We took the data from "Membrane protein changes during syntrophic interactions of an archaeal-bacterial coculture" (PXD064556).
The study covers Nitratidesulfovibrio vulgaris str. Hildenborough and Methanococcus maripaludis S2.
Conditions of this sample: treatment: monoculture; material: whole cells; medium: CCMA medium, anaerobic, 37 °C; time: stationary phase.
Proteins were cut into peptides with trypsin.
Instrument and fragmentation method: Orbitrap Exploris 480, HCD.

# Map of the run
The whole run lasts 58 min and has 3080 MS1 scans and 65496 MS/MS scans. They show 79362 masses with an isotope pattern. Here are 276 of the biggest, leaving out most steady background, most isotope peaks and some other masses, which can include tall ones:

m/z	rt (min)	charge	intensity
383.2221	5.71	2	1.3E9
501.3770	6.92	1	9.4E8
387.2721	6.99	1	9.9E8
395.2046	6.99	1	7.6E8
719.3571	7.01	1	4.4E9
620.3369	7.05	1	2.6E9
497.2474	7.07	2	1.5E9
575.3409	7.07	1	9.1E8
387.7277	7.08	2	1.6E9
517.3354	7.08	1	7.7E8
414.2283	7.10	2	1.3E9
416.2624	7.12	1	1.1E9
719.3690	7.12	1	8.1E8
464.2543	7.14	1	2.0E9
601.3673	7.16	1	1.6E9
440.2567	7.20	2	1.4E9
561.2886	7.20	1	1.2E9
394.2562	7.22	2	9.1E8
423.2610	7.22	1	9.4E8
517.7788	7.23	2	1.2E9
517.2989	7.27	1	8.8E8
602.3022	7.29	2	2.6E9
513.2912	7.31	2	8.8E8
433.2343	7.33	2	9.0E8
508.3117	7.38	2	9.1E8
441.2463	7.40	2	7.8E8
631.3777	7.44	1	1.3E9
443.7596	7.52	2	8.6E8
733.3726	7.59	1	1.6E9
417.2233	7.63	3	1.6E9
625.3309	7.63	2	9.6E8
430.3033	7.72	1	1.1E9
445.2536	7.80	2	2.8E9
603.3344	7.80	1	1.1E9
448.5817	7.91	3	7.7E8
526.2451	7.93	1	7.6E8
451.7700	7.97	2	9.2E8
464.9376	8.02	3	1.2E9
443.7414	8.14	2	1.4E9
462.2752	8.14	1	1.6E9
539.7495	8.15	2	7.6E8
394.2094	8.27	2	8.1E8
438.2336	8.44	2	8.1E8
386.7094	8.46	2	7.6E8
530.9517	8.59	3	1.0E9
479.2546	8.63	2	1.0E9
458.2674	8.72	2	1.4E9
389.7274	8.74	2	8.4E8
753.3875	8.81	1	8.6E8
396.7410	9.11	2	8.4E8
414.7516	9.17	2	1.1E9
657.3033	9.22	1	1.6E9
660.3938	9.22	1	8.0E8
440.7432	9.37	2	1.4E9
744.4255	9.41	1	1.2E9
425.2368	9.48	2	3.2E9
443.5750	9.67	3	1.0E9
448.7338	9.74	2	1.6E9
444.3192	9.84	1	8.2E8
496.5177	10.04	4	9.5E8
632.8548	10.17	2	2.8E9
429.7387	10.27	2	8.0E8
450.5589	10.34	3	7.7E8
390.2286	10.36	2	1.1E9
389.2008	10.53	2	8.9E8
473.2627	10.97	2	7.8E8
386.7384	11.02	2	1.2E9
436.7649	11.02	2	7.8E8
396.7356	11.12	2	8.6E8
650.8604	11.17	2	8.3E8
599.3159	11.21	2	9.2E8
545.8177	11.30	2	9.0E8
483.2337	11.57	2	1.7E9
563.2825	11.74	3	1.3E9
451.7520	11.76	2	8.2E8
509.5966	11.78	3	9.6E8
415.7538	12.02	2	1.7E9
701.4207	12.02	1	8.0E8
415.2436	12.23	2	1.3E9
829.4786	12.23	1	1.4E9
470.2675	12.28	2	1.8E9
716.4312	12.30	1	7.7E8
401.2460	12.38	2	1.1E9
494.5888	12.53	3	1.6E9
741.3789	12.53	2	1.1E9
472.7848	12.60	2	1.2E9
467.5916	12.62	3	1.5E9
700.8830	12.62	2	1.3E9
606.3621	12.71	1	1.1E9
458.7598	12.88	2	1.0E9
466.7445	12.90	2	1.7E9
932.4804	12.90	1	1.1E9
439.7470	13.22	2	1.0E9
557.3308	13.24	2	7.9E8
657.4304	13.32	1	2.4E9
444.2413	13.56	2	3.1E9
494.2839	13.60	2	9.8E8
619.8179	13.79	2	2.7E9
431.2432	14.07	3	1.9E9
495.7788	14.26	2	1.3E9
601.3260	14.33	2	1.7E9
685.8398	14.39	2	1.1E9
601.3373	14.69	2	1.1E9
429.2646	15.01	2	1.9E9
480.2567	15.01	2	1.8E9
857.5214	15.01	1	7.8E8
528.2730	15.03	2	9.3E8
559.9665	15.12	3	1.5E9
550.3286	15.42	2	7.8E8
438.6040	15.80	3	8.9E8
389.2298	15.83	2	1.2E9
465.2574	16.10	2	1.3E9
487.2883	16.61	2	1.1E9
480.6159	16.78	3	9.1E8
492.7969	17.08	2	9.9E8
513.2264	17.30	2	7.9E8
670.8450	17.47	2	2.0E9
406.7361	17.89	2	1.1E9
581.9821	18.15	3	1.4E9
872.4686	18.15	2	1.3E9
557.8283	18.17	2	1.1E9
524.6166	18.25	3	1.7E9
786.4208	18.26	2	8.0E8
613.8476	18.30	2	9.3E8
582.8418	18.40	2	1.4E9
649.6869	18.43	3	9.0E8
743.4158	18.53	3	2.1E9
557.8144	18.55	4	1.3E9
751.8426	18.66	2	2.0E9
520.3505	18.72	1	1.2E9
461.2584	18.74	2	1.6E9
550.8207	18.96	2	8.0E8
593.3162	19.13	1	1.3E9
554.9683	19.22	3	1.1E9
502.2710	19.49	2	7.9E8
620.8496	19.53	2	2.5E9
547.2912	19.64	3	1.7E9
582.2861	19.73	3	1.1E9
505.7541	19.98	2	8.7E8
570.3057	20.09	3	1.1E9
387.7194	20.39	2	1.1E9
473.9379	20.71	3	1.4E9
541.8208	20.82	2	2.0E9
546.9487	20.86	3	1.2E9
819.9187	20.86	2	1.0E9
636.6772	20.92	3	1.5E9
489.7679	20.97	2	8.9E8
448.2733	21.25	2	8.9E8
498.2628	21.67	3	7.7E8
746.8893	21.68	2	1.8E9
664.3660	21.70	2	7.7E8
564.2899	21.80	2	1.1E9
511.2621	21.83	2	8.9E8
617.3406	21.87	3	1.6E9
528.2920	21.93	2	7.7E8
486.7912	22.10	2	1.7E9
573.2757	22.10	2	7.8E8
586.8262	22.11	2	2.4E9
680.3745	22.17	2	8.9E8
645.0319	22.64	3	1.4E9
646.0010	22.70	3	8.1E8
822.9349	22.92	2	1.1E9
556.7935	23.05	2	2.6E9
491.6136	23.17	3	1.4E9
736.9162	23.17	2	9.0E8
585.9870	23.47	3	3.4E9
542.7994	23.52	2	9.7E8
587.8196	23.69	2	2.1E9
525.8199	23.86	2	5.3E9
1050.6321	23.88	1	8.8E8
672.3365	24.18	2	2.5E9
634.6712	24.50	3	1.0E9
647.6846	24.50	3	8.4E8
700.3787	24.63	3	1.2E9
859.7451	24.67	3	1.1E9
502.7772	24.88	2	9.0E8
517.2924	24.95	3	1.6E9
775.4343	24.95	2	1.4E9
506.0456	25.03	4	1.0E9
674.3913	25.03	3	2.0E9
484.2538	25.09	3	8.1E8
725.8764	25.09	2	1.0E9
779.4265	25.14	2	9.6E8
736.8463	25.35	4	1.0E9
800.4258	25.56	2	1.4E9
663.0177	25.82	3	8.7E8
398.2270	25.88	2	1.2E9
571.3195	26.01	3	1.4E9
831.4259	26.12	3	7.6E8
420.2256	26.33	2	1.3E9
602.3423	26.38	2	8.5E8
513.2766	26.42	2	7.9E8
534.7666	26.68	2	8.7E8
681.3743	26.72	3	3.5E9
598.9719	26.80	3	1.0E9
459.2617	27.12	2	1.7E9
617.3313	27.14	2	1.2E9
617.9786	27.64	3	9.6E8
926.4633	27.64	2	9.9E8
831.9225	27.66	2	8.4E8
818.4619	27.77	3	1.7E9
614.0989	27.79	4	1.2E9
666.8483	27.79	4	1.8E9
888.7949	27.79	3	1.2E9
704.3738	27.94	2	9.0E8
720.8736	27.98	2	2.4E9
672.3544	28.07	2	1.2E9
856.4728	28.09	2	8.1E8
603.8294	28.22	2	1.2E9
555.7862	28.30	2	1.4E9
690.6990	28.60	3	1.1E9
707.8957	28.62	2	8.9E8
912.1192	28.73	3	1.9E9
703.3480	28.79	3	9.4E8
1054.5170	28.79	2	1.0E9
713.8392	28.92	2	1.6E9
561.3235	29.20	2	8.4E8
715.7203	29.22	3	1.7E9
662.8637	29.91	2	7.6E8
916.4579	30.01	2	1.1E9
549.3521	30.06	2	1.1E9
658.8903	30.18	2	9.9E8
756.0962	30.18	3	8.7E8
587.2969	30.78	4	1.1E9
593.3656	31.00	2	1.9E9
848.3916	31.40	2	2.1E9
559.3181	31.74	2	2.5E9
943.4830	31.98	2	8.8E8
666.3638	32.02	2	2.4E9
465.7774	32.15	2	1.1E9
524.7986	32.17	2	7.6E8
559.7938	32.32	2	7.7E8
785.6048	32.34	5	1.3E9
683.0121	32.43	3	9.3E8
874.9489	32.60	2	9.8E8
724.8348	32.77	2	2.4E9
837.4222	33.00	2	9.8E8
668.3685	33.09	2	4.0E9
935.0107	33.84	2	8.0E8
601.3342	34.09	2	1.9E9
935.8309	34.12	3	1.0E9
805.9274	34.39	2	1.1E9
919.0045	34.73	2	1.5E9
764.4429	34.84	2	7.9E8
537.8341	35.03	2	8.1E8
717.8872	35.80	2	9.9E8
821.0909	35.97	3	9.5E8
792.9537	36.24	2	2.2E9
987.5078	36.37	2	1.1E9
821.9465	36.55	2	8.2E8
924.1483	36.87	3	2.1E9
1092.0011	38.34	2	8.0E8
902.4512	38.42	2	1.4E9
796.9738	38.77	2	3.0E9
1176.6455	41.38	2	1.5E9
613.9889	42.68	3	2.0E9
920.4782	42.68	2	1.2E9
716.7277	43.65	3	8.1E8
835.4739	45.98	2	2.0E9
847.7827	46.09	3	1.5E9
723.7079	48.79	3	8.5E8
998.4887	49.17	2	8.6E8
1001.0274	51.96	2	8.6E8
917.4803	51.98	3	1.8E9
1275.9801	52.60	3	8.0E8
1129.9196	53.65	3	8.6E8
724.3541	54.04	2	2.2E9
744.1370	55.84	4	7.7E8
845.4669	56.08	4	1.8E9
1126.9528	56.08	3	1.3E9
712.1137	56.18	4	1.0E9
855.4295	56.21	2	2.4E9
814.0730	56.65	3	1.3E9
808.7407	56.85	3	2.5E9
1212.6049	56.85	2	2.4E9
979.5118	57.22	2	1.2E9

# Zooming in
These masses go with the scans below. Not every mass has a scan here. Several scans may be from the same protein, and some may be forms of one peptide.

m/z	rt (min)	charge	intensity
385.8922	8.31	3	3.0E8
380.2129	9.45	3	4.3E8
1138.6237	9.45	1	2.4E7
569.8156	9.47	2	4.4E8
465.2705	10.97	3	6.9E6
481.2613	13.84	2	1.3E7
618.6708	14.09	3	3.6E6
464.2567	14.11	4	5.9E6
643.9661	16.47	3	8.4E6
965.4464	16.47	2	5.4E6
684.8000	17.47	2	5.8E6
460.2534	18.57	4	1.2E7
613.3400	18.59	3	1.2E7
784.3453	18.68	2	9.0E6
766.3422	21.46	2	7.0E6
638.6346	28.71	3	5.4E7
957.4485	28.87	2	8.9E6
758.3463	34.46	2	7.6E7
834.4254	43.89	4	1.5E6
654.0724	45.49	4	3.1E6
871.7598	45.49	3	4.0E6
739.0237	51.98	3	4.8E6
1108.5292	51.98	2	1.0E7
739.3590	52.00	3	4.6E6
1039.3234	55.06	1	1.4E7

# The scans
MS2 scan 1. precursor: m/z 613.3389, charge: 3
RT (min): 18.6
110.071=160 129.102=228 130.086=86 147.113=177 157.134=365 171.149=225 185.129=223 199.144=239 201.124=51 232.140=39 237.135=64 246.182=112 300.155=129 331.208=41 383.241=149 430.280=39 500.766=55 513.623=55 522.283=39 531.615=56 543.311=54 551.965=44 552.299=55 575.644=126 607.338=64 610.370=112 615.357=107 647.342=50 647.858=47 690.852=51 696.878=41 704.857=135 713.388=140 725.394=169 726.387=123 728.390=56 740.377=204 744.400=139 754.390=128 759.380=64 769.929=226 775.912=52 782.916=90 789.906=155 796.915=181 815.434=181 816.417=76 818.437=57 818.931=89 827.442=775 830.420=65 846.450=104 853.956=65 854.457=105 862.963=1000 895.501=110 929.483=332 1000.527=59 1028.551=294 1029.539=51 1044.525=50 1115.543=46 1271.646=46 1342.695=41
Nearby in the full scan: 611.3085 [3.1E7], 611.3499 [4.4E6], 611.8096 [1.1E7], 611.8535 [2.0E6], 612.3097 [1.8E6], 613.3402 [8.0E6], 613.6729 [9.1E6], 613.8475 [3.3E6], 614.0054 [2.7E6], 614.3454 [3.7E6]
Matched peaks: 147.11 (y1); 246.18 (y2); 383.24 (y3); 610.37 (y5); 725.39 (y6); 895.50 (y8); 713.39 (y12++); 769.93 (y13++); 513.62 (y13+++); 827.44 (y14++); 551.97 (y14+++); 862.96 (y15++); 575.64 (y15+++); 185.13 (b2); 300.16 (b3); 1000.53 (b9); 500.77 (b9++); 728.39 (b13++); 796.92 (b14++); 846.45 (b15++); 129.10 (y1-H2O); 130.09 (y1-NH3); 818.44 (y14-H2O++); 818.93 (y14-NH3++); 853.96 (y15-H2O++); 157.13 (a2); 607.34 (precursor-H2O+++); 237.14 (VH internal); 110.07 (immonium H); 552.30 (y14+++ isotope); 854.46 (y15-H2O++ isotope)
Best candidate: IADLMRDKGIDQVHVK (confidence 99%)
Probably co-isolated: VVVNAENAVVGR, charge 2, m/z 613.85; its peaks: 199.14 (b2); 232.14 (y2); 331.21 (y3); 430.28 (y4); 615.36 (y6); 744.40 (y7); 815.43 (y8); 929.48 (y9); 1028.55 (y10)

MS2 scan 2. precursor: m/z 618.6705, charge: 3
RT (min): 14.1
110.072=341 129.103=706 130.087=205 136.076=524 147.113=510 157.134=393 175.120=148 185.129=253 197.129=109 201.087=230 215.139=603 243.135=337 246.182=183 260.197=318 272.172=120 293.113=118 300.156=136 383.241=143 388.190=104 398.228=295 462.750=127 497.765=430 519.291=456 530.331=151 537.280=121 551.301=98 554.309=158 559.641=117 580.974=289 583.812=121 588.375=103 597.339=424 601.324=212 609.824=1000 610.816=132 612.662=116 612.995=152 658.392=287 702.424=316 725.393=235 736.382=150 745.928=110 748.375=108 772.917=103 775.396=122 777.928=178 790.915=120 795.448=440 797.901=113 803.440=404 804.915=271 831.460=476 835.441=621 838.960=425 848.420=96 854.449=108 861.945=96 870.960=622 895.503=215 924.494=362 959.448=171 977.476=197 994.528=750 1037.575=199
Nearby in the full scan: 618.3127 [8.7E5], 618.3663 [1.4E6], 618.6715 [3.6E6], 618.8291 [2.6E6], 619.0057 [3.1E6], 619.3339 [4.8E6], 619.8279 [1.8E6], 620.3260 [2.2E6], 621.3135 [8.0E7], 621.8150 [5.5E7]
Against scan 1, the neutral mass is about 15.99 Da heavier. Shared peaks include scan 1's b2, b3, y1, y2, y3, y6 and y8. Shifted by that mass, divided by the ion's charge: that scan's b13++ to 736.38, b14++ to 804.92, b15++ to 854.45, y13++ to 777.93, y14++ to 835.44.
Matched peaks: 147.11 (y1); 246.18 (y2); 383.24 (y3); 725.39 (y6); 895.50 (y8); 777.93 (y13++); 835.44 (y14++); 870.96 (y15++); 580.97 (y15+++); 185.13 (b2); 300.16 (b3); 736.38 (b13++); 804.92 (b14++); 854.45 (b15++); 129.10 (y1-H2O); 130.09 (y1-NH3); 745.93 (y13-CH4SO++); 803.44 (y14-CH4SO++); 838.96 (y15-CH4SO++); 157.13 (a2); 597.34 (precursor-CH4SO+++); 612.66 (precursor-H2O+++); 613.00 (precursor-NH3+++); 110.07 (immonium H)
Best candidate: IADLM(ox)RDKGIDQVHVK (confidence 99%)

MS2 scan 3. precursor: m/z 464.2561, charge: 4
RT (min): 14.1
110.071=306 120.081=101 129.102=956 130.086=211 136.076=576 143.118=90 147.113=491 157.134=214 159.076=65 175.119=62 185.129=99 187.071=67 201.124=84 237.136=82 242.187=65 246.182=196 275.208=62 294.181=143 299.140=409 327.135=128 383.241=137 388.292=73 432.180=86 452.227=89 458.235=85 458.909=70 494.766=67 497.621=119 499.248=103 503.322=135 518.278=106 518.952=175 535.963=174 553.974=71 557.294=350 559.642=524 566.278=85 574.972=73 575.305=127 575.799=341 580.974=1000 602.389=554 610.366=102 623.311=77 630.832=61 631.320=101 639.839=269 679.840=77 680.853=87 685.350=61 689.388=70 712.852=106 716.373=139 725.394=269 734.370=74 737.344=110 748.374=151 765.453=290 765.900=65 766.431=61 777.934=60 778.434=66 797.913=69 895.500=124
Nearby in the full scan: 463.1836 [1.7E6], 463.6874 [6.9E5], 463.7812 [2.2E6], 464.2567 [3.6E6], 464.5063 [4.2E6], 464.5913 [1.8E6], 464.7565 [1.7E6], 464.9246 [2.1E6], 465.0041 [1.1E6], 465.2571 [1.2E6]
Same neutral mass as scan 2, in a different charge state and at about the same time. Recurring here: that scan's b2, y1, y2, y3, y6, y8 and y15+++.
Matched peaks: 147.11 (y1); 246.18 (y2); 383.24 (y3); 610.37 (y5); 725.39 (y6); 895.50 (y8); 518.95 (y13+++); 557.29 (y14+++); 580.97 (y15+++); 185.13 (b2); 716.37 (b6); 458.24 (b12+++); 129.10 (y1-H2O); 130.09 (y1-NH3); 157.13 (a2); 110.07 (immonium H)
Best candidate: IADLM(ox)RDKGIDQVHVK (confidence 99%)

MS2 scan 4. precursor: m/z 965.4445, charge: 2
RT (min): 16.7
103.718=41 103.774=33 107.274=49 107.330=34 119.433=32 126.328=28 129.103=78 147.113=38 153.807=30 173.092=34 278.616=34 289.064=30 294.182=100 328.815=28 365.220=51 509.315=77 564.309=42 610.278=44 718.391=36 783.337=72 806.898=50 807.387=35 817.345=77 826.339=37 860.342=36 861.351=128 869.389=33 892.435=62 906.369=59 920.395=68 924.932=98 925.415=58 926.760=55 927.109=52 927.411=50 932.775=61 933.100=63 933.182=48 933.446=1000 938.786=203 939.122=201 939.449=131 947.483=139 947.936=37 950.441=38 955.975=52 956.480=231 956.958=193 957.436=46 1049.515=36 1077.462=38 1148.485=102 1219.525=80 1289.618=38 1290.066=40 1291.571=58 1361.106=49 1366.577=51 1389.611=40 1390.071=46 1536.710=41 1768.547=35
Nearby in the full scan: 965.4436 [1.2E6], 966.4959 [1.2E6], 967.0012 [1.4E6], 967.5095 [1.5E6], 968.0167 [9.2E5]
Matched peaks: 147.11 (y1); 294.18 (y2); 365.22 (y3); 564.31 (y5); 817.35 (b7); 1077.46 (b9); 1148.49 (b10); 1219.53 (b11); 610.28 (b11++); 1366.58 (b12); 783.34 (b14++); 129.10 (y1-H2O); 718.39 (y7-CH4SO); 933.45 (precursor-CH4SO++)
Best candidate: NQRDESSPYAAM(ox)QAAFK (confidence 90%)

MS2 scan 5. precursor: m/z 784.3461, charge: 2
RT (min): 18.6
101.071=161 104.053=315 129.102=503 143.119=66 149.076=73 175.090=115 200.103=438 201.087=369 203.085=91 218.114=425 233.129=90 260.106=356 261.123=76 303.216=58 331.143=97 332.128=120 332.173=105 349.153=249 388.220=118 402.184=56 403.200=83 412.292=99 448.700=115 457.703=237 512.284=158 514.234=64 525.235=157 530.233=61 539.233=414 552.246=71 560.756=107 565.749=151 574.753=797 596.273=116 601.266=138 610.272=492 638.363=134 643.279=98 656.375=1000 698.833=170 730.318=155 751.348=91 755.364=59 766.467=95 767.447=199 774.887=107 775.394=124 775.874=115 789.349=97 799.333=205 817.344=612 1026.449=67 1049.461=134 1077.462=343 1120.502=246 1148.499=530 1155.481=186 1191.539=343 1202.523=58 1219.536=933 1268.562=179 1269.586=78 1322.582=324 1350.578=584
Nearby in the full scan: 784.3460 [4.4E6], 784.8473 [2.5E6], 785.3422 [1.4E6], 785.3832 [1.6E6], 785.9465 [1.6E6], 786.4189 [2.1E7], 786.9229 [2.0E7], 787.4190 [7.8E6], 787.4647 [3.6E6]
Relative to scan 4, this peptide measures about 362.20 Da lighter. Recurring here: scan 4's b7, b9, b10, b11 and b11++.
Matched peaks: 218.11 (y2); 349.15 (y3); 751.35 (y7); 514.23 (b4); 643.28 (b5); 730.32 (b6); 817.34 (b7); 457.70 (b8++); 1077.46 (b9); 539.23 (b9++); 1148.50 (b10); 574.75 (b10++); 1219.54 (b11); 610.27 (b11++); 1350.58 (b12); 200.10 (y2-H2O); 201.09 (y2-NH3); 331.14 (y3-H2O); 332.13 (y3-NH3); 402.18 (y4-H2O); 799.33 (b7-H2O); 448.70 (b8-H2O++); 530.23 (b9-H2O++); 565.75 (b10-H2O++); 601.27 (b11-H2O++); 789.35 (a7); 1049.46 (a9); 1120.50 (a10); 1191.54 (a11); 1322.58 (a12); 175.09 (AM-CO internal); 203.09 (AM internal); 233.13 (PY-CO internal); 260.11 (MQ internal); 261.12 (PY internal); 403.20 (PYAA internal); 101.07 (immonium Q); 104.05 (immonium M)
Best candidate: NQRDESSPYAAMQA (confidence 99%)

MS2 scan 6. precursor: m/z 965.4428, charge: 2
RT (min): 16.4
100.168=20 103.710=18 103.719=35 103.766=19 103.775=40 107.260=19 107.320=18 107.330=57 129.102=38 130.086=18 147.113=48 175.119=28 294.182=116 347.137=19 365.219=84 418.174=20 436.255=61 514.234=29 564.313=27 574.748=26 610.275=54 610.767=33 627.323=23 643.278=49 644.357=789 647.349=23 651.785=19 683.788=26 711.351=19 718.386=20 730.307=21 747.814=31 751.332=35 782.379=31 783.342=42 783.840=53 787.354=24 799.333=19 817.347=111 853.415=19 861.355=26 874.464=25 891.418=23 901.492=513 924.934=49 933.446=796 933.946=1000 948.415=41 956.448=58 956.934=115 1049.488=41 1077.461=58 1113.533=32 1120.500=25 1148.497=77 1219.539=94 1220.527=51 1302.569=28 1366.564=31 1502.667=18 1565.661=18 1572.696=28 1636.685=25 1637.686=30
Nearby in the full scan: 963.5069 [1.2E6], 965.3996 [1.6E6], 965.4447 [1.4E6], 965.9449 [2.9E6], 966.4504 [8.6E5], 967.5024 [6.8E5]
Same precursor as scan 4 and at about the same time. The peaks in common include that scan's b11, b11++, b12, b14++, y1, y2, y3 and y5.
Matched peaks: 147.11 (y1); 294.18 (y2); 365.22 (y3); 436.26 (y4); 564.31 (y5); 711.35 (y6); 782.38 (y7); 853.42 (y8); 1113.53 (y10); 514.23 (b4); 643.28 (b5); 730.31 (b6); 817.35 (b7); 1077.46 (b9); 1148.50 (b10); 574.75 (b10++); 1219.54 (b11); 610.28 (b11++); 1366.56 (b12); 683.79 (b12++); 747.81 (b13++); 1565.66 (b14); 783.34 (b14++); 1636.69 (b15); 129.10 (y1-H2O); 130.09 (y1-NH3); 647.35 (y6-CH4SO); 718.39 (y7-CH4SO); 799.33 (b7-H2O); 1302.57 (b12-CH4SO); 1572.70 (b15-CH4SO); 1120.50 (a10); 933.45 (precursor-CH4SO++); 956.45 (precursor-H2O++); 956.93 (precursor-NH3++); 347.14 (AM(ox)Q internal); 418.17 (AAM(ox)Q internal); 783.84 (b14++ isotope); 933.95 (precursor-CH4SO++ isotope); 1637.69 (b15 isotope)
Best candidate: NQRDESSPYAAM(ox)QAAFK (confidence 99%)

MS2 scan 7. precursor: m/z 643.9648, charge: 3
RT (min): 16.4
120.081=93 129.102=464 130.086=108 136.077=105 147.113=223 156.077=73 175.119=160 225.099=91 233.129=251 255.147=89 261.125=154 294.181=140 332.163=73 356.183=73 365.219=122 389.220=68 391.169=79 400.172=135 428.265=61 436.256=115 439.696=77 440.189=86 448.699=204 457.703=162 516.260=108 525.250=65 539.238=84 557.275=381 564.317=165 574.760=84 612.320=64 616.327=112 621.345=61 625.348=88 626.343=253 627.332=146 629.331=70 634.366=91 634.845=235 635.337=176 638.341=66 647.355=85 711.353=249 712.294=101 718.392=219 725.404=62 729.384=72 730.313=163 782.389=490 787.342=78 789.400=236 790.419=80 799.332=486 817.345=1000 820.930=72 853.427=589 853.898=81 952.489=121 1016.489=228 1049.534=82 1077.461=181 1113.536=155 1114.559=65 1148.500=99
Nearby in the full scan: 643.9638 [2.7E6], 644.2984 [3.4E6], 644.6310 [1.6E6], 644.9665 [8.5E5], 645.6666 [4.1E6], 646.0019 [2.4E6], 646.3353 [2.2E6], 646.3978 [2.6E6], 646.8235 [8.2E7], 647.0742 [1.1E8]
The same neutral mass as scan 6, at another charge and at about the same time. Recurring here: scan 6's y2, y3, y4, y5, y6, y7, y8 and y10.
Matched peaks: 147.11 (y1); 294.18 (y2); 365.22 (y3); 436.26 (y4); 564.32 (y5); 711.35 (y6); 356.18 (y6++); 782.39 (y7); 853.43 (y8); 1016.49 (y9); 1113.54 (y10); 557.28 (y10++); 730.31 (b6); 817.35 (b7); 457.70 (b8++); 1077.46 (b9); 539.24 (b9++); 1148.50 (b10); 129.10 (y1-H2O); 130.09 (y1-NH3); 647.36 (y6-CH4SO); 718.39 (y7-CH4SO); 952.49 (y9-CH4SO); 225.10 (b2-H2O); 799.33 (b7-H2O); 400.17 (b7-H2O++); 448.70 (b8-H2O++); 233.13 (PY-CO internal); 261.13 (PY internal); 332.16 (PYA internal); 120.08 (immonium F); 136.08 (immonium Y)
Best candidate: NQRDESSPYAAM(ox)QAAFK (confidence 99%)

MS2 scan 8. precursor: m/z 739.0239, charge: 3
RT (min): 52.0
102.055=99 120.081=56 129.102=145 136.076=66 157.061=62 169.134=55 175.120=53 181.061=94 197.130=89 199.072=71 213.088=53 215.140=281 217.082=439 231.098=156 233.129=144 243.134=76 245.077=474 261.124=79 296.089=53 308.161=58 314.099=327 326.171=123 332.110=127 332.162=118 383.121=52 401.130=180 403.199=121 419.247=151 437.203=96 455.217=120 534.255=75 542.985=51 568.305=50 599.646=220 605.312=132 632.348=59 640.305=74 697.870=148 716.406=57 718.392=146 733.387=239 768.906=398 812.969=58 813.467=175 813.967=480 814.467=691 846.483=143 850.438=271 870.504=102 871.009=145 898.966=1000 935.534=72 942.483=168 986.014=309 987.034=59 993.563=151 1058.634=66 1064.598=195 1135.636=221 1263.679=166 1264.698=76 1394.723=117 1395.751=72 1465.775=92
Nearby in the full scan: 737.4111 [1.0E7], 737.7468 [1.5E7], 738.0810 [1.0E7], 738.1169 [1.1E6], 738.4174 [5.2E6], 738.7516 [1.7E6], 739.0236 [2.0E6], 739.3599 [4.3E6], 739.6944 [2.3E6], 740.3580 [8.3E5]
Matched peaks: 175.12 (y1); 419.25 (y3); 605.31 (y5); 718.39 (y6); 846.48 (y7); 993.56 (y8); 1064.60 (y9); 1135.64 (y10); 1263.68 (y11); 632.35 (y11++); 1394.72 (y12); 697.87 (y12++); 1465.78 (y13); 733.39 (y13++); 768.91 (y14++); 850.44 (y15++); 898.97 (y16++); 942.48 (y17++); 245.08 (b2); 332.11 (b3); 314.10 (b3-H2O); 401.13 (b4-H2O); 217.08 (a2); 233.13 (PY-CO internal); 261.12 (PY internal); 332.16 (PYA internal); 403.20 (PYAA internal); 102.06 (immonium E); 120.08 (immonium F); 136.08 (immonium Y)
Best candidate: DESSPYAAMQAAFKIADLMR (confidence 99%)

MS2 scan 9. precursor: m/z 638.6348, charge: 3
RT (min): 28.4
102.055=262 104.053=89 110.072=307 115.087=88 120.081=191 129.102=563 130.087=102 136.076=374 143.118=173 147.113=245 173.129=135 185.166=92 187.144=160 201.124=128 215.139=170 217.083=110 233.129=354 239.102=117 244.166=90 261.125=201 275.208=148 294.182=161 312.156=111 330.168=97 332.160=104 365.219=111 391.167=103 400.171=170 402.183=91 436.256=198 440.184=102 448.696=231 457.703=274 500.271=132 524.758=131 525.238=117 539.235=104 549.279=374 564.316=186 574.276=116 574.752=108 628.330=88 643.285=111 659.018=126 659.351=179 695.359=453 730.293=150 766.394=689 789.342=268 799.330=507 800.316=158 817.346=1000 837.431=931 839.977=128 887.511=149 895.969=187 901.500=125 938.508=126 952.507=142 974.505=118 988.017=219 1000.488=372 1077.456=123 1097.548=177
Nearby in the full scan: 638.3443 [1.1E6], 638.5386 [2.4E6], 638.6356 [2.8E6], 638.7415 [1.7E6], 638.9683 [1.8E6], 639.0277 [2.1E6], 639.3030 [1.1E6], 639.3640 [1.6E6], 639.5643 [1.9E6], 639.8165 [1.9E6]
Relative to scan 6, the neutral mass is about 15.99 Da lighter. Shared peaks include scan 6's b7, b9, b10++, y1, y2, y3, y4 and y5. Shifted by that mass: that scan's y6 to 695.36, y7 to 766.39, y8 to 837.43, y10 to 1097.55.
Matched peaks: 147.11 (y1); 294.18 (y2); 365.22 (y3); 436.26 (y4); 564.32 (y5); 695.36 (y6); 766.39 (y7); 837.43 (y8); 1000.49 (y9); 1097.55 (y10); 549.28 (y10++); 643.29 (b5); 817.35 (b7); 457.70 (b8++); 1077.46 (b9); 539.24 (b9++); 574.75 (b10++); 129.10 (y1-H2O); 130.09 (y1-NH3); 799.33 (b7-H2O); 800.32 (b7-NH3); 400.17 (b7-H2O++); 448.70 (b8-H2O++); 217.08 (ES internal); 233.13 (PY-CO internal); 261.13 (PY internal); 332.16 (PYA internal); 402.18 (AAMQ internal); 102.06 (immonium E); 104.05 (immonium M); 120.08 (immonium F); 136.08 (immonium Y)
Best candidate: NQRDESSPYAAMQAAFK (confidence 99%)

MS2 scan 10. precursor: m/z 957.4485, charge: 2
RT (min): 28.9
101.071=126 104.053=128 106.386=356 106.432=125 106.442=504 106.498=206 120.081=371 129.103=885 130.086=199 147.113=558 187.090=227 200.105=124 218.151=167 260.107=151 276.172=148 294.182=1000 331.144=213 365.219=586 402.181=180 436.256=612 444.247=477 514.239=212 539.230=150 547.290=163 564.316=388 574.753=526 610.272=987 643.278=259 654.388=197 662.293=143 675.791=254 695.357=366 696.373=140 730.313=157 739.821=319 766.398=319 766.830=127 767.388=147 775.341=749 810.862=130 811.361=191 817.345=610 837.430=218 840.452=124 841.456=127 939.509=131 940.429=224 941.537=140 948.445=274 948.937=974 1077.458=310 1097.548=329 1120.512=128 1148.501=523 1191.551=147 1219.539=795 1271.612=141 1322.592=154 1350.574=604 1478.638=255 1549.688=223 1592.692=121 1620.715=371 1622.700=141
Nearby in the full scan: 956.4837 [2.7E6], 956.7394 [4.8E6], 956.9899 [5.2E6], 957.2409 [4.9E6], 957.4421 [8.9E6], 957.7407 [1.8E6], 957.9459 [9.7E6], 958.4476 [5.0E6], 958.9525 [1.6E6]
The same neutral mass as scan 9, in a different charge state and at about the same time. The peaks in common include that scan's y2, y3, y4, y5, y6, y7, y8 and y10.
Matched peaks: 147.11 (y1); 294.18 (y2); 365.22 (y3); 436.26 (y4); 564.32 (y5); 695.36 (y6); 766.40 (y7); 837.43 (y8); 1097.55 (y10); 1271.61 (y12); 514.24 (b4); 643.28 (b5); 730.31 (b6); 817.35 (b7); 1077.46 (b9); 539.23 (b9++); 1148.50 (b10); 574.75 (b10++); 1219.54 (b11); 610.27 (b11++); 1350.57 (b12); 675.79 (b12++); 1478.64 (b13); 739.82 (b13++); 1549.69 (b14); 775.34 (b14++); 1620.72 (b15); 810.86 (b15++); 129.10 (y1-H2O); 130.09 (y1-NH3); 276.17 (y2-H2O); 547.29 (y5-NH3); 766.83 (b14-NH3++); 1120.51 (a10); 1322.59 (a12); 948.45 (precursor-H2O++); 948.94 (precursor-NH3++); 200.11 (QA internal); 260.11 (MQ internal); 331.14 (AMQ internal); 402.18 (AAMQ internal); 101.07 (immonium Q); 104.05 (immonium M); 120.08 (immonium F); 811.36 (b15++ isotope)
Best candidate: NQRDESSPYAAMQAAFK (confidence 99%)

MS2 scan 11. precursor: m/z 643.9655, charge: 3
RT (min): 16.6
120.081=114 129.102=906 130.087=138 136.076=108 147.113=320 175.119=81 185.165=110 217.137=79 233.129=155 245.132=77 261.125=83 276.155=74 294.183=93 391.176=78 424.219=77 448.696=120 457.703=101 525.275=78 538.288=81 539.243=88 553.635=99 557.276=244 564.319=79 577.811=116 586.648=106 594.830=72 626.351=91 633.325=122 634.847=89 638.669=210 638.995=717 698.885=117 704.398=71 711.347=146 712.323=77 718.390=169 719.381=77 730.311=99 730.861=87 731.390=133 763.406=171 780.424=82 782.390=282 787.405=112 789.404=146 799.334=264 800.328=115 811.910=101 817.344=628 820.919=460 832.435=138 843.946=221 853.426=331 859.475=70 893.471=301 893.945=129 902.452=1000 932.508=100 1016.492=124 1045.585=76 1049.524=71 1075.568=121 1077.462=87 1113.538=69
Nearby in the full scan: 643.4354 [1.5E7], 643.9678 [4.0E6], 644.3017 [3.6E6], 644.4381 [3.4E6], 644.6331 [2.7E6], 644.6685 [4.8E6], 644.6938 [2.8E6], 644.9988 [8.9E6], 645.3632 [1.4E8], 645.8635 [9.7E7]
The same neutral mass as scan 4, at another charge and at about the same time. The peaks in common include that scan's b7, b9, y1, y2 and y5.
Matched peaks: 147.11 (y1); 294.18 (y2); 564.32 (y5); 711.35 (y6); 782.39 (y7); 853.43 (y8); 1016.49 (y9); 1113.54 (y10); 557.28 (y10++); 730.31 (b6); 817.34 (b7); 457.70 (b8++); 1077.46 (b9); 539.24 (b9++); 129.10 (y1-H2O); 130.09 (y1-NH3); 718.39 (y7-CH4SO); 525.28 (y10-CH4SO++); 799.33 (b7-H2O); 800.33 (b7-NH3); 448.70 (b8-H2O++); 120.08 (immonium F); 136.08 (immonium Y)
Best candidate: NQRDESSPYAAM(ox)QAAFK (confidence 99%)

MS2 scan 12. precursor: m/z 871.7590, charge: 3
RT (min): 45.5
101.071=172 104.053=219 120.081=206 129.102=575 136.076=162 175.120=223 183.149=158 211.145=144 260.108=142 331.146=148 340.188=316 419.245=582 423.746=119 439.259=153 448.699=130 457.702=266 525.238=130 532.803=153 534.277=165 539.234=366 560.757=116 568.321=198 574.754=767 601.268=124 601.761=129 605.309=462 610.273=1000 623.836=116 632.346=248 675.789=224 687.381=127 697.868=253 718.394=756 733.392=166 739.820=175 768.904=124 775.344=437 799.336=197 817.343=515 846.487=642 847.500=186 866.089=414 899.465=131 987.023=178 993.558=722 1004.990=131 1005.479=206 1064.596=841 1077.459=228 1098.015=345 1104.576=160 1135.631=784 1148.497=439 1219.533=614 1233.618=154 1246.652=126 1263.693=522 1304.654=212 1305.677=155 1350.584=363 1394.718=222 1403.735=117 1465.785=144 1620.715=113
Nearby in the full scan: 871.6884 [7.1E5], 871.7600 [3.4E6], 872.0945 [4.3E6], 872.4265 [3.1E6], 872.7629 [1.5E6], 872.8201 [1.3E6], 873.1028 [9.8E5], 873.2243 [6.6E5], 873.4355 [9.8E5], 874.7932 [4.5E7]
Against scan 8, the neutral mass is about 398.21 Da heavier. The peaks in common include that scan's y10, y11, y11++, y12, y12++, y13, y13++ and y14++.
Matched peaks: 175.12 (y1); 419.25 (y3); 534.28 (y4); 605.31 (y5); 718.39 (y6); 846.49 (y7); 423.75 (y7++); 993.56 (y8); 1064.60 (y9); 532.80 (y9++); 1135.63 (y10); 568.32 (y10++); 1263.69 (y11); 632.35 (y11++); 1394.72 (y12); 697.87 (y12++); 1465.79 (y13); 733.39 (y13++); 768.90 (y14++); 817.34 (b7); 457.70 (b8++); 1077.46 (b9); 539.23 (b9++); 1148.50 (b10); 574.75 (b10++); 1219.53 (b11); 610.27 (b11++); 1350.58 (b12); 675.79 (b12++); 739.82 (b13++); 775.34 (b14++); 1620.72 (b15); 1004.99 (b18++); 1098.02 (b20++); 1246.65 (y11-NH3); 623.84 (y11-NH3++); 799.34 (b7-H2O); 448.70 (b8-H2O++); 601.27 (b11-H2O++); 601.76 (b11-NH3++); 866.09 (precursor-NH3+++); 260.11 (MQ internal); 331.15 (AMQ internal); 101.07 (immonium Q); 104.05 (immonium M); 120.08 (immonium F); 136.08 (immonium Y)
Best candidate: NQRDESSPYAAMQAAFKIADLMR (confidence 99%)

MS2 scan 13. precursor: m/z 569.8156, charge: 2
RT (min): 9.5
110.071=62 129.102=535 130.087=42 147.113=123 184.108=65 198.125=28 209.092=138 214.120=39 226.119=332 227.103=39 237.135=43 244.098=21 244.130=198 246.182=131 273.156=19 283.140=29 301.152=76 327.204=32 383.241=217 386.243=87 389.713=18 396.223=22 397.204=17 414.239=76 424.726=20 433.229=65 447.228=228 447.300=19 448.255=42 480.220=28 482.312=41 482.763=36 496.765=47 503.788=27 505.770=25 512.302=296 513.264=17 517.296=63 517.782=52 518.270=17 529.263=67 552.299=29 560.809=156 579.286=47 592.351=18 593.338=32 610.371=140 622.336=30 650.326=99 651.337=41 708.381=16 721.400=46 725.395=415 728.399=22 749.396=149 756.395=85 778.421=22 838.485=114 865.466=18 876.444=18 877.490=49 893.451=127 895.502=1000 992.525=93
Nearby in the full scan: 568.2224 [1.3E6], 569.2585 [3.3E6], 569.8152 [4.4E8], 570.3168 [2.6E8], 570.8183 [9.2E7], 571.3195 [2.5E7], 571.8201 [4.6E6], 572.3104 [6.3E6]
Against scan 1, the neutral mass is about 699.38 Da lighter. Shared peaks include scan 1's y1, y2, y3, y5, y6 and y8. Moved by the same mass, divided by the ion's charge: that scan's b9 to 301.15 (b3 here), b14++ to 447.23 (b8++ here), b15++ to 496.77 (b9++ here).
Matched peaks: 147.11 (y1); 246.18 (y2); 383.24 (y3); 482.31 (y4); 610.37 (y5); 725.40 (y6); 838.49 (y7); 895.50 (y8); 448.26 (y8++); 512.30 (y9++); 244.13 (b2); 301.15 (b3); 414.24 (b4); 529.26 (b5); 756.40 (b7); 893.45 (b8); 447.23 (b8++); 992.53 (b9); 496.77 (b9++); 129.10 (y1-H2O); 130.09 (y1-NH3); 593.34 (y5-NH3); 877.49 (y8-H2O); 503.79 (y9-NH3++); 226.12 (b2-H2O); 227.10 (b2-NH3); 283.14 (b3-H2O); 396.22 (b4-H2O); 397.20 (b4-NH3); 273.16 (a3); 386.24 (a4); 728.40 (a7); 560.81 (precursor-H2O++); 237.14 (VH internal); 480.22 (DQVH internal); 110.07 (immonium H)
Best candidate: DKGIDQVHVK (confidence 99%)

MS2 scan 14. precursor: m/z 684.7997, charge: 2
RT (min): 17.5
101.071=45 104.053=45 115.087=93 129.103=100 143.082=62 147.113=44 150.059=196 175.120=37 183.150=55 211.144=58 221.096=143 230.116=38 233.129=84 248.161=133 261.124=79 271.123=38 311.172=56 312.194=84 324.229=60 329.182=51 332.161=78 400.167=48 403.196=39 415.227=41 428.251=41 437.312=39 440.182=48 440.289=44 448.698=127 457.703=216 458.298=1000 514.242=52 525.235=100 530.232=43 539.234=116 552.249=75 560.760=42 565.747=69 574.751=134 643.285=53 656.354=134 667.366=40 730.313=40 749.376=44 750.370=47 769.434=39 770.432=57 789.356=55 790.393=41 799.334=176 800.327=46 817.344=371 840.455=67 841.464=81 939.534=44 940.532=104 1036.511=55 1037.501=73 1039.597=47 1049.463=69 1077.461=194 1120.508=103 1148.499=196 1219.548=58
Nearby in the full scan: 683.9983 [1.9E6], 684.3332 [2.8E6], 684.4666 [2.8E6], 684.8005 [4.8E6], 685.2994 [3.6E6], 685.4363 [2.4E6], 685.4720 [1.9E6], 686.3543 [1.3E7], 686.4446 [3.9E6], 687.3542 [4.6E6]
Compared with scan 5, the neutral mass is about 199.09 Da lighter. Shared peaks include scan 5's b6, b7, b8++, b9, b9++, b10, b10++ and b11. Moved by the same mass: that scan's y3 to 150.06 (y1 here), y7 to 552.25 (y5 here).
Matched peaks: 150.06 (y1); 221.10 (y2); 552.25 (y5); 514.24 (b4); 643.29 (b5); 730.31 (b6); 817.34 (b7); 457.70 (b8++); 1077.46 (b9); 539.23 (b9++); 1148.50 (b10); 574.75 (b10++); 1219.55 (b11); 799.33 (b7-H2O); 400.17 (b7-H2O++); 448.70 (b8-H2O++); 530.23 (b9-H2O++); 565.75 (b10-H2O++); 789.36 (a7); 1049.46 (a9); 1120.51 (a10); 332.16 (PYA internal); 403.20 (PYAA internal); 101.07 (immonium Q); 104.05 (immonium M)
Best candidate: NQRDESSPYAAM (confidence 99%)

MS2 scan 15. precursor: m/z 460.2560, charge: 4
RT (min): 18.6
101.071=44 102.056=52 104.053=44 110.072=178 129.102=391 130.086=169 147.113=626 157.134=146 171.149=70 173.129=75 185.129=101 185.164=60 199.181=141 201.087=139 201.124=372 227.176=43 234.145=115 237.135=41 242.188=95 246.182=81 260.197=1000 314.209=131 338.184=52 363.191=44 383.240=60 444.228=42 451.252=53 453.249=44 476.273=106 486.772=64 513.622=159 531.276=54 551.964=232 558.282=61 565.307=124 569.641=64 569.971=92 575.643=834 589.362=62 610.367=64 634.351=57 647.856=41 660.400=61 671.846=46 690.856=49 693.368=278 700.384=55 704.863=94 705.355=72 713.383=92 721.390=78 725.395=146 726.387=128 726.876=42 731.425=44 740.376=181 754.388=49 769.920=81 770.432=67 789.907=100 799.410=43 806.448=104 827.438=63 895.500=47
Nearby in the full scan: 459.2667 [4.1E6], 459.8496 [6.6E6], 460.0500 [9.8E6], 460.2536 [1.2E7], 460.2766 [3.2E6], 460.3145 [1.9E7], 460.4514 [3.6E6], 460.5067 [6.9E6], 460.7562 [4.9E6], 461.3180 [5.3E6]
The same neutral mass as scan 1, at another charge and at about the same time. Recurring here: scan 1's y6, y8, y12++, y13++, y13+++, y14++, y14+++ and y15+++.
Matched peaks: 147.11 (y1); 246.18 (y2); 383.24 (y3); 610.37 (y5); 725.40 (y6); 895.50 (y8); 713.38 (y12++); 769.92 (y13++); 513.62 (y13+++); 827.44 (y14++); 551.96 (y14+++); 575.64 (y15+++); 185.13 (b2); 700.38 (b6); 129.10 (y1-H2O); 130.09 (y1-NH3); 157.13 (a2); 101.07 (immonium Q); 104.05 (immonium M); 110.07 (immonium H)
Best candidate: IADLMRDKGIDQVHVK (confidence 99%)

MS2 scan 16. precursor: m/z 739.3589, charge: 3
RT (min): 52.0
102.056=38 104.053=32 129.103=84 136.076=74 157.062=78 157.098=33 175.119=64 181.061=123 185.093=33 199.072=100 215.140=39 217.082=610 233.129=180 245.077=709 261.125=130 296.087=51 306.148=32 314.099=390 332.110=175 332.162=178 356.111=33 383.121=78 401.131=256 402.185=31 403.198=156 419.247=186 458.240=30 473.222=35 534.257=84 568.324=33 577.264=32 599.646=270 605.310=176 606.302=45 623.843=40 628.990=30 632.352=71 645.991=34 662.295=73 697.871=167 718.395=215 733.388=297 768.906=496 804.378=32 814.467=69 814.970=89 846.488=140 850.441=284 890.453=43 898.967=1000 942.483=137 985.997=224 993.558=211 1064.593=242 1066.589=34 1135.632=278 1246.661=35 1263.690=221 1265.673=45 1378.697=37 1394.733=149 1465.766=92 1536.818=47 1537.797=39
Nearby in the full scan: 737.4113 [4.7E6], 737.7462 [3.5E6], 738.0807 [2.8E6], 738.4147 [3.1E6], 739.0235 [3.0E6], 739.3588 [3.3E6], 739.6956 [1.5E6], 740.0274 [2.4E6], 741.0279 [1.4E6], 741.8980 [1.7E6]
Matched peaks: 175.12 (y1); 419.25 (y3); 605.31 (y5); 718.40 (y6); 846.49 (y7); 993.56 (y8); 1064.59 (y9); 1135.63 (y10); 568.32 (y10++); 1263.69 (y11); 632.35 (y11++); 1394.73 (y12); 697.87 (y12++); 1465.77 (y13); 733.39 (y13++); 1536.82 (y14); 768.91 (y14++); 850.44 (y15++); 898.97 (y16++); 942.48 (y17++); 986.00 (y18++); 245.08 (b2); 332.11 (b3); 1246.66 (y11-NH3); 623.84 (y11-NH3++); 890.45 (y16-NH3++); 314.10 (b3-H2O); 401.13 (b4-H2O); 217.08 (a2); 157.10 (SP-CO internal); 185.09 (SP internal); 233.13 (PY-CO internal); 261.13 (PY internal); 306.15 (YAA internal); 332.16 (PYA internal); 402.19 (AAMQ internal); 403.20 (PYAA internal); 662.30 (PYAAMQ internal); 102.06 (immonium E); 104.05 (immonium M); 136.08 (immonium Y)
Best candidate: DESSPYAAMQAAFKIADLMR isolated at M+1 (confidence 99%)

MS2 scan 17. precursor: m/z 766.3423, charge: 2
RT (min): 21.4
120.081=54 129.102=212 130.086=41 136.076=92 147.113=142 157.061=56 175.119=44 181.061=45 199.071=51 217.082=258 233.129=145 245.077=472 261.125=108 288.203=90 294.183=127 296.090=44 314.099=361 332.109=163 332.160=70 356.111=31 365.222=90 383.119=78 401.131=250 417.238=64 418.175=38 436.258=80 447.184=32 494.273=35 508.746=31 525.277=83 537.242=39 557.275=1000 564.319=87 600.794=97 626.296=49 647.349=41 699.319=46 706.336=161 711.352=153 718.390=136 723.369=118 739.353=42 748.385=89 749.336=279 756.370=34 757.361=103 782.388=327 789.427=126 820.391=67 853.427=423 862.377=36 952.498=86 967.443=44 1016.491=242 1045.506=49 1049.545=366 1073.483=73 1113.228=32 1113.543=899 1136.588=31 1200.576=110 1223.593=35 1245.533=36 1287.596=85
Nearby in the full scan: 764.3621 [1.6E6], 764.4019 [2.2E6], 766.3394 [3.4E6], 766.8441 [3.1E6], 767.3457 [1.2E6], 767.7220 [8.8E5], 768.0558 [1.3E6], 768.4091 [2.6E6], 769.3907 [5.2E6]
Compared with scan 6, the neutral mass is about 398.20 Da lighter. The peaks in common include that scan's y2, y3, y4, y5, y6, y7, y8 and y10. Moved by the same mass: that scan's b5 to 245.08 (b2 here), b6 to 332.11 (b3 here).
Matched peaks: 147.11 (y1); 294.18 (y2); 365.22 (y3); 436.26 (y4); 564.32 (y5); 711.35 (y6); 782.39 (y7); 853.43 (y8); 1016.49 (y9); 508.75 (y9++); 1113.54 (y10); 557.28 (y10++); 1200.58 (y11); 600.79 (y11++); 245.08 (b2); 332.11 (b3); 129.10 (y1-H2O); 130.09 (y1-NH3); 647.35 (y6-CH4SO); 718.39 (y7-CH4SO); 789.43 (y8-CH4SO); 952.50 (y9-CH4SO); 1049.55 (y10-CH4SO); 525.28 (y10-CH4SO++); 314.10 (b3-H2O); 401.13 (b4-H2O); 217.08 (a2); 233.13 (PY-CO internal); 261.13 (PY internal); 332.16 (PYA internal); 418.18 (AAM(ox)Q internal); 120.08 (immonium F); 136.08 (immonium Y)
Best candidate: DESSPYAAM(ox)QAAFK (confidence 99%)

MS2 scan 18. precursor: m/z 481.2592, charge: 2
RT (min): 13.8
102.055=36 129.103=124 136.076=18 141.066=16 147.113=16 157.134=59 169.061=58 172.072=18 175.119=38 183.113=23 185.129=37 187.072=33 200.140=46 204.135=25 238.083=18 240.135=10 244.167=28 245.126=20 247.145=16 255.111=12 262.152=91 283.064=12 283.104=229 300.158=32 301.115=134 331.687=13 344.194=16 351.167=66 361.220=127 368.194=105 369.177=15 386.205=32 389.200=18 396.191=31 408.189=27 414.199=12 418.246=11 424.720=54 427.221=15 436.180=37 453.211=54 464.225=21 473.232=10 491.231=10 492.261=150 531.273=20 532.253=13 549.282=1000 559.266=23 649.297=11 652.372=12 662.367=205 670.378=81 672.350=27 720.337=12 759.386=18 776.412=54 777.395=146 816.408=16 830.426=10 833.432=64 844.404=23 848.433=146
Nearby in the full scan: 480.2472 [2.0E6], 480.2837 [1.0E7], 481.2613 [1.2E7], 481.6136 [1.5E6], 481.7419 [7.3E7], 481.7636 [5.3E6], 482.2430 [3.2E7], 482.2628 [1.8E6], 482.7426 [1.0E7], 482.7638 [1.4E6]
Compared with scan 1, the neutral mass is about 876.49 Da lighter. The peaks in common include that scan's b2, b3 and y1. Shifted by that mass, divided by the ion's charge: that scan's y13++ to 331.69 (y5++ here), y14++ to 389.20 (y6++ here), y15++ to 424.72 (y7++ here).
Matched peaks: 147.11 (y1); 418.25 (y3); 549.28 (y4); 662.37 (y5); 331.69 (y5++); 777.40 (y6); 389.20 (y6++); 848.43 (y7); 424.72 (y7++); 185.13 (b2); 300.16 (b3); 129.10 (y1-H2O); 531.27 (y4-H2O); 532.25 (y4-NH3); 759.39 (y6-H2O); 830.43 (y7-H2O); 157.13 (a2)
Best candidate: IADLMRDK (confidence 90%)
Probably co-isolated: EGNIGMVSR, charge 2, m/z 481.74; its peaks: 175.12 (y1); 187.07 (b2); 262.15 (y2); 301.12 (b3); 361.22 (y3); 414.20 (b4); 492.26 (y4); 776.41 (y7); 833.43 (y8)

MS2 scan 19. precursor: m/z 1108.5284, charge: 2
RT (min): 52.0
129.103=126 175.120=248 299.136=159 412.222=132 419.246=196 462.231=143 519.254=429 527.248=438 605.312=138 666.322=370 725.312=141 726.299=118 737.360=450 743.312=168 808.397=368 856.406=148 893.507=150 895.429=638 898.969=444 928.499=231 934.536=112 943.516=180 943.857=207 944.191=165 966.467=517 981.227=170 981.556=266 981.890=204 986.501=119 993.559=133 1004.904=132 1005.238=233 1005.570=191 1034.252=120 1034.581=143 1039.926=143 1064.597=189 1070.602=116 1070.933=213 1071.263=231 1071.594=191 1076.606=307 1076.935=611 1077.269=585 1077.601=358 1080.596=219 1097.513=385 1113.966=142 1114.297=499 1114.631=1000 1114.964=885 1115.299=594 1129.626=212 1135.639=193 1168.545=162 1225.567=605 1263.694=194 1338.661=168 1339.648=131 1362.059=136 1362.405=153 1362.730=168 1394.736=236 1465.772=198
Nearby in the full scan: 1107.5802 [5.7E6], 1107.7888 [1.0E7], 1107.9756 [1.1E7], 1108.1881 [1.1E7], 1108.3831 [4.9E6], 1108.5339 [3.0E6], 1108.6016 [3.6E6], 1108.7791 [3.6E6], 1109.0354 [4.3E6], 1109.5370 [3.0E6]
Matched peaks: 175.12 (y1); 419.25 (y3); 605.31 (y5); 993.56 (y8); 1064.60 (y9); 1135.64 (y10); 1263.69 (y11); 1394.74 (y12); 1465.77 (y13); 898.97 (y16++)
Best candidate: DESSPYAAMQAAFKIADLMR isolated at M+1 (confidence 90%)

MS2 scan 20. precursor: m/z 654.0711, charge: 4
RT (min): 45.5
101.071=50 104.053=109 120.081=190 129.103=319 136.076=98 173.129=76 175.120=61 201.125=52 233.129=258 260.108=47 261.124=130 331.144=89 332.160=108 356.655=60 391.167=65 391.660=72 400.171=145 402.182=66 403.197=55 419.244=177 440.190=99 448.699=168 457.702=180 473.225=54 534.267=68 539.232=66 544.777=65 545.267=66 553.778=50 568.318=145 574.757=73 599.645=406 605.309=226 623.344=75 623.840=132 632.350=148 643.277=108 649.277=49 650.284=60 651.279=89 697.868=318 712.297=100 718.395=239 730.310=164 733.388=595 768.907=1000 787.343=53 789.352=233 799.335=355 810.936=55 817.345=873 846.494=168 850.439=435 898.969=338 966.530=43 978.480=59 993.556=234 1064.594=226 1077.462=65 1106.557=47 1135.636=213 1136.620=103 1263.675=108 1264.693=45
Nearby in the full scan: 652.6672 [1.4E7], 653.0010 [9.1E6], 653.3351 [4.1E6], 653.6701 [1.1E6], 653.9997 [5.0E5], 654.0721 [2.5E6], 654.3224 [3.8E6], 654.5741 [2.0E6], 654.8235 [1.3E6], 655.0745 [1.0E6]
The same neutral mass as scan 12, in a different charge state and at about the same time. Shared peaks include scan 12's y9, y10, y10++, y11, y11++, y12++, y13++ and y14++.
Matched peaks: 175.12 (y1); 419.24 (y3); 534.27 (y4); 605.31 (y5); 718.40 (y6); 846.49 (y7); 993.56 (y8); 1064.59 (y9); 1135.64 (y10); 568.32 (y10++); 1263.68 (y11); 632.35 (y11++); 697.87 (y12++); 733.39 (y13++); 768.91 (y14++); 850.44 (y15++); 898.97 (y16++); 599.65 (y16+++); 643.28 (b5); 730.31 (b6); 817.35 (b7); 457.70 (b8++); 1077.46 (b9); 539.23 (b9++); 574.76 (b10++); 623.34 (y11-H2O++); 623.84 (y11-NH3++); 712.30 (b6-H2O); 356.66 (b6-H2O++); 799.34 (b7-H2O); 400.17 (b7-H2O++); 448.70 (b8-H2O++); 789.35 (a7); 233.13 (PY-CO internal); 260.11 (MQ internal); 261.12 (PY internal); 331.14 (AMQ internal); 332.16 (PYA internal); 402.18 (AAMQ internal); 403.20 (PYAA internal); 101.07 (immonium Q); 104.05 (immonium M); 120.08 (immonium F); 136.08 (immonium Y)
Best candidate: NQRDESSPYAAMQAAFKIADLMR (confidence 99%)

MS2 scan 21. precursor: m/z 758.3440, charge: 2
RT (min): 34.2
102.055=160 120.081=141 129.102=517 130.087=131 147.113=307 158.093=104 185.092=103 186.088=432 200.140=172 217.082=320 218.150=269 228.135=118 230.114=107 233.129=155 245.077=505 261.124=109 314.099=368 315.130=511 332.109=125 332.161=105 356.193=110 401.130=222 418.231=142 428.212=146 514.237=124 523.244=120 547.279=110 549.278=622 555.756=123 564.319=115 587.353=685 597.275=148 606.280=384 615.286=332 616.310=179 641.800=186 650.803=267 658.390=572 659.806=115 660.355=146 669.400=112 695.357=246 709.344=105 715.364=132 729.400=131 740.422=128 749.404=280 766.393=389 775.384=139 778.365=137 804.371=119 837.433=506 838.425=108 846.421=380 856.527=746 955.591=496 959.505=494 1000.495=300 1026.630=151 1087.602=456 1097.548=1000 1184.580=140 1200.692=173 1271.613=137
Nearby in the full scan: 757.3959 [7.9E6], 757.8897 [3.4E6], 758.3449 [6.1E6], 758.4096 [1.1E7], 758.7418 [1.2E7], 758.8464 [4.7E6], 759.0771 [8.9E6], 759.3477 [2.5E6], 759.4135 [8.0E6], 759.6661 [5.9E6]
Against scan 17, the neutral mass is about 16.00 Da lighter. The peaks in common include scan 17's b2, b3, y1 and y5. Moved by the same mass: that scan's y6 to 695.36, y7 to 766.39, y8 to 837.43, y9 to 1000.50, y10 to 1097.55.
Matched peaks: 147.11 (y1); 564.32 (y5); 695.36 (y6); 766.39 (y7); 837.43 (y8); 1000.50 (y9); 1097.55 (y10); 549.28 (y10++); 1184.58 (y11); 1271.61 (y12); 245.08 (b2); 332.11 (b3); 129.10 (y1-H2O); 130.09 (y1-NH3); 314.10 (b3-H2O); 401.13 (b4-H2O); 217.08 (a2); 332.16 (PYA internal); 102.06 (immonium E); 120.08 (immonium F)
Best candidate: DESSPYAAMQAAFK (confidence 98%)
Probably co-isolated: TQEKEVGDGTTTAVVVAGELLR, charge 3, m/z 758.41; its peaks: 230.11 (b2); 587.35 (y5); 658.39 (y6); 715.36 (b6); 856.53 (y8); 955.59 (y9); 1026.63 (y10)

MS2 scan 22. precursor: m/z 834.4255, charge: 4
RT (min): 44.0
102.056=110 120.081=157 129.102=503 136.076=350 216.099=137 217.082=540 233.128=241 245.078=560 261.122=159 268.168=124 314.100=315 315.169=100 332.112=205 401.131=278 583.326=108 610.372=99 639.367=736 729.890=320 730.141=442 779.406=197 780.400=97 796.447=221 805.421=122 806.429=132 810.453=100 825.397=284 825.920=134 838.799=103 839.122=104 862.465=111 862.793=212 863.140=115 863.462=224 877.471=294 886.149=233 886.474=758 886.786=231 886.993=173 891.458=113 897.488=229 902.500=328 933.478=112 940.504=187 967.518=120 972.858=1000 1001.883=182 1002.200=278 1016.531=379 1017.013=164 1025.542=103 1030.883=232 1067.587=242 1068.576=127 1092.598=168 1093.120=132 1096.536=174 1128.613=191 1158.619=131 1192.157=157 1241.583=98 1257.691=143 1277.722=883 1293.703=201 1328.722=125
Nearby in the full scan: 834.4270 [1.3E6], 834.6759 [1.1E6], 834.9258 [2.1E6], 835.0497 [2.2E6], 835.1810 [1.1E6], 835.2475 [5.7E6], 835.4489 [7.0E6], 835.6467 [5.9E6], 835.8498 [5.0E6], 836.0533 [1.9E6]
Compared with scan 8, the neutral mass is about 1119.62 Da heavier. The peaks in common include that scan's b2 and b3. Shifted by that mass, divided by the ion's charge: scan 8's y11++ to 1192.16 (y21++ here), y12++ to 1257.69 (y22++ here), y14++ to 1328.72 (y24++ here).
Matched peaks: 610.37 (y5); 1092.60 (y19++); 1192.16 (y21++); 1257.69 (y22++); 838.80 (y22+++); 862.47 (y23+++); 1328.72 (y24++); 886.15 (y24+++); 940.50 (y25+++); 972.86 (y26+++); 1001.88 (y27+++); 1030.88 (y28+++); 245.08 (b2); 332.11 (b3); 129.10 (y1-H2O); 1277.72 (y11-NH3); 639.37 (y11-NH3++); 314.10 (b3-H2O); 401.13 (b4-H2O); 217.08 (a2); 102.06 (immonium E); 120.08 (immonium F); 136.08 (immonium Y); 862.79 (y23+++ isotope)
Best candidate: DESSPYAAMQAAFKIADLMRDKGIDQVHVK (confidence 90%)
Probably co-isolated: KLGFTEEQYKYGLLTPYLGNTYSGAVPLGLSNILDHAK, charge 5, m/z 835.04; its peaks: 583.33 (y5); 805.42 (b7); 810.45 (y7); 897.49 (y8); 933.48 (b8); 1096.54 (b9)

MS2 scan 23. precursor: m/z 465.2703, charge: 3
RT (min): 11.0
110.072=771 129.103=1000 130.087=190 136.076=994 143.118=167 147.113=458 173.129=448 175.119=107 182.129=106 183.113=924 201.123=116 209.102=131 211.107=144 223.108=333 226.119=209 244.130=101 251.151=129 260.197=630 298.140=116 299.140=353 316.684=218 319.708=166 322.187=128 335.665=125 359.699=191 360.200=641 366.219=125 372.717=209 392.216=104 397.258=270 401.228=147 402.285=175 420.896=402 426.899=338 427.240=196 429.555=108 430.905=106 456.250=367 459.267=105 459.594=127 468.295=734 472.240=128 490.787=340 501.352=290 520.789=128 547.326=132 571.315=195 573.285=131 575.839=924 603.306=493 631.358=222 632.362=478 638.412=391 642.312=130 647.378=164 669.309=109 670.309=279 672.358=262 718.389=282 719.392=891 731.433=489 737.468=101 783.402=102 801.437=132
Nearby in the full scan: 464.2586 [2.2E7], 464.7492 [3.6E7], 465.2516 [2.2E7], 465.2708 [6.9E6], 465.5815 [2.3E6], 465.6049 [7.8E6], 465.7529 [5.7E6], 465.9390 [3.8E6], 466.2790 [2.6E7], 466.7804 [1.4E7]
Compared with scan 13, this peptide measures about 255.17 Da heavier. Shared peaks include that scan's b2. Moved by the same mass, divided by the ion's charge: that scan's y1 to 402.29 (y3 here), y2 to 501.35 (y4 here), y3 to 638.41 (y5 here), y8++ to 575.84 (y10++ here).
Matched peaks: 175.12 (y1); 402.29 (y3); 501.35 (y4); 638.41 (y5); 319.71 (y5++); 490.79 (y8++); 547.33 (y9++); 575.84 (y10++); 244.13 (b2); 226.12 (b2-H2O); 459.27 (precursor-H2O+++); 459.59 (precursor-NH3+++); 456.25 (IDQV internal); 110.07 (immonium H)
Best candidate: DKGIDQVHVKVR (confidence 99%)

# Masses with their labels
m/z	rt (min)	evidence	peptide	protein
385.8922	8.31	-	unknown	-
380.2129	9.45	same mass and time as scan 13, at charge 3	DKGIDQVHVK	rps11
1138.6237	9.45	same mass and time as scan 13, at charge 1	DKGIDQVHVK	rps11
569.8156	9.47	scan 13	DKGIDQVHVK	rps11
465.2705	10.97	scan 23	DKGIDQVHVKVR	rps11
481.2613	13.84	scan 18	IADLMRDK	rps11
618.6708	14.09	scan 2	IADLM(ox)RDKGIDQVHVK	rps11
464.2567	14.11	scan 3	IADLM(ox)RDKGIDQVHVK	rps11
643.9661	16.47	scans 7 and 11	NQRDESSPYAAM(ox)QAAFK	rps11
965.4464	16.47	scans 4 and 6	NQRDESSPYAAM(ox)QAAFK	rps11
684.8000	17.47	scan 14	NQRDESSPYAAM	rps11
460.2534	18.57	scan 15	IADLMRDKGIDQVHVK	rps11
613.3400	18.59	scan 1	IADLMRDKGIDQVHVK	rps11
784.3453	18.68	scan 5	NQRDESSPYAAMQA	rps11
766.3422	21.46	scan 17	DESSPYAAM(ox)QAAFK	rps11
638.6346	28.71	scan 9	NQRDESSPYAAMQAAFK	rps11
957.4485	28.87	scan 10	NQRDESSPYAAMQAAFK	rps11
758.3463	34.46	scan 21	DESSPYAAMQAAFK	rps11
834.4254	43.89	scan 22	DESSPYAAMQAAFKIADLMRDKGIDQVHVK	rps11
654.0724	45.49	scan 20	NQRDESSPYAAMQAAFKIADLMR	rps11
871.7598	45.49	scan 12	NQRDESSPYAAMQAAFKIADLMR	rps11
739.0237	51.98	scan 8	DESSPYAAMQAAFKIADLMR	rps11
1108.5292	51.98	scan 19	DESSPYAAMQAAFKIADLMR isolated at M+1	rps11
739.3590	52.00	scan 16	DESSPYAAMQAAFKIADLMR isolated at M+1	rps11
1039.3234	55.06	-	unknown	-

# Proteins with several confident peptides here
- Scans 1, 2, 3, 4, 5, 6, 7, 8, 9, 10, 11, 12, 13, 14, 15, 16, 17, 18, 19, 20, 21, 22 and 23: 11 peptides of Small ribosomal subunit protein uS11 (rps11, Q6LXM9). These scans cover residues 41-75 of its 124 residues.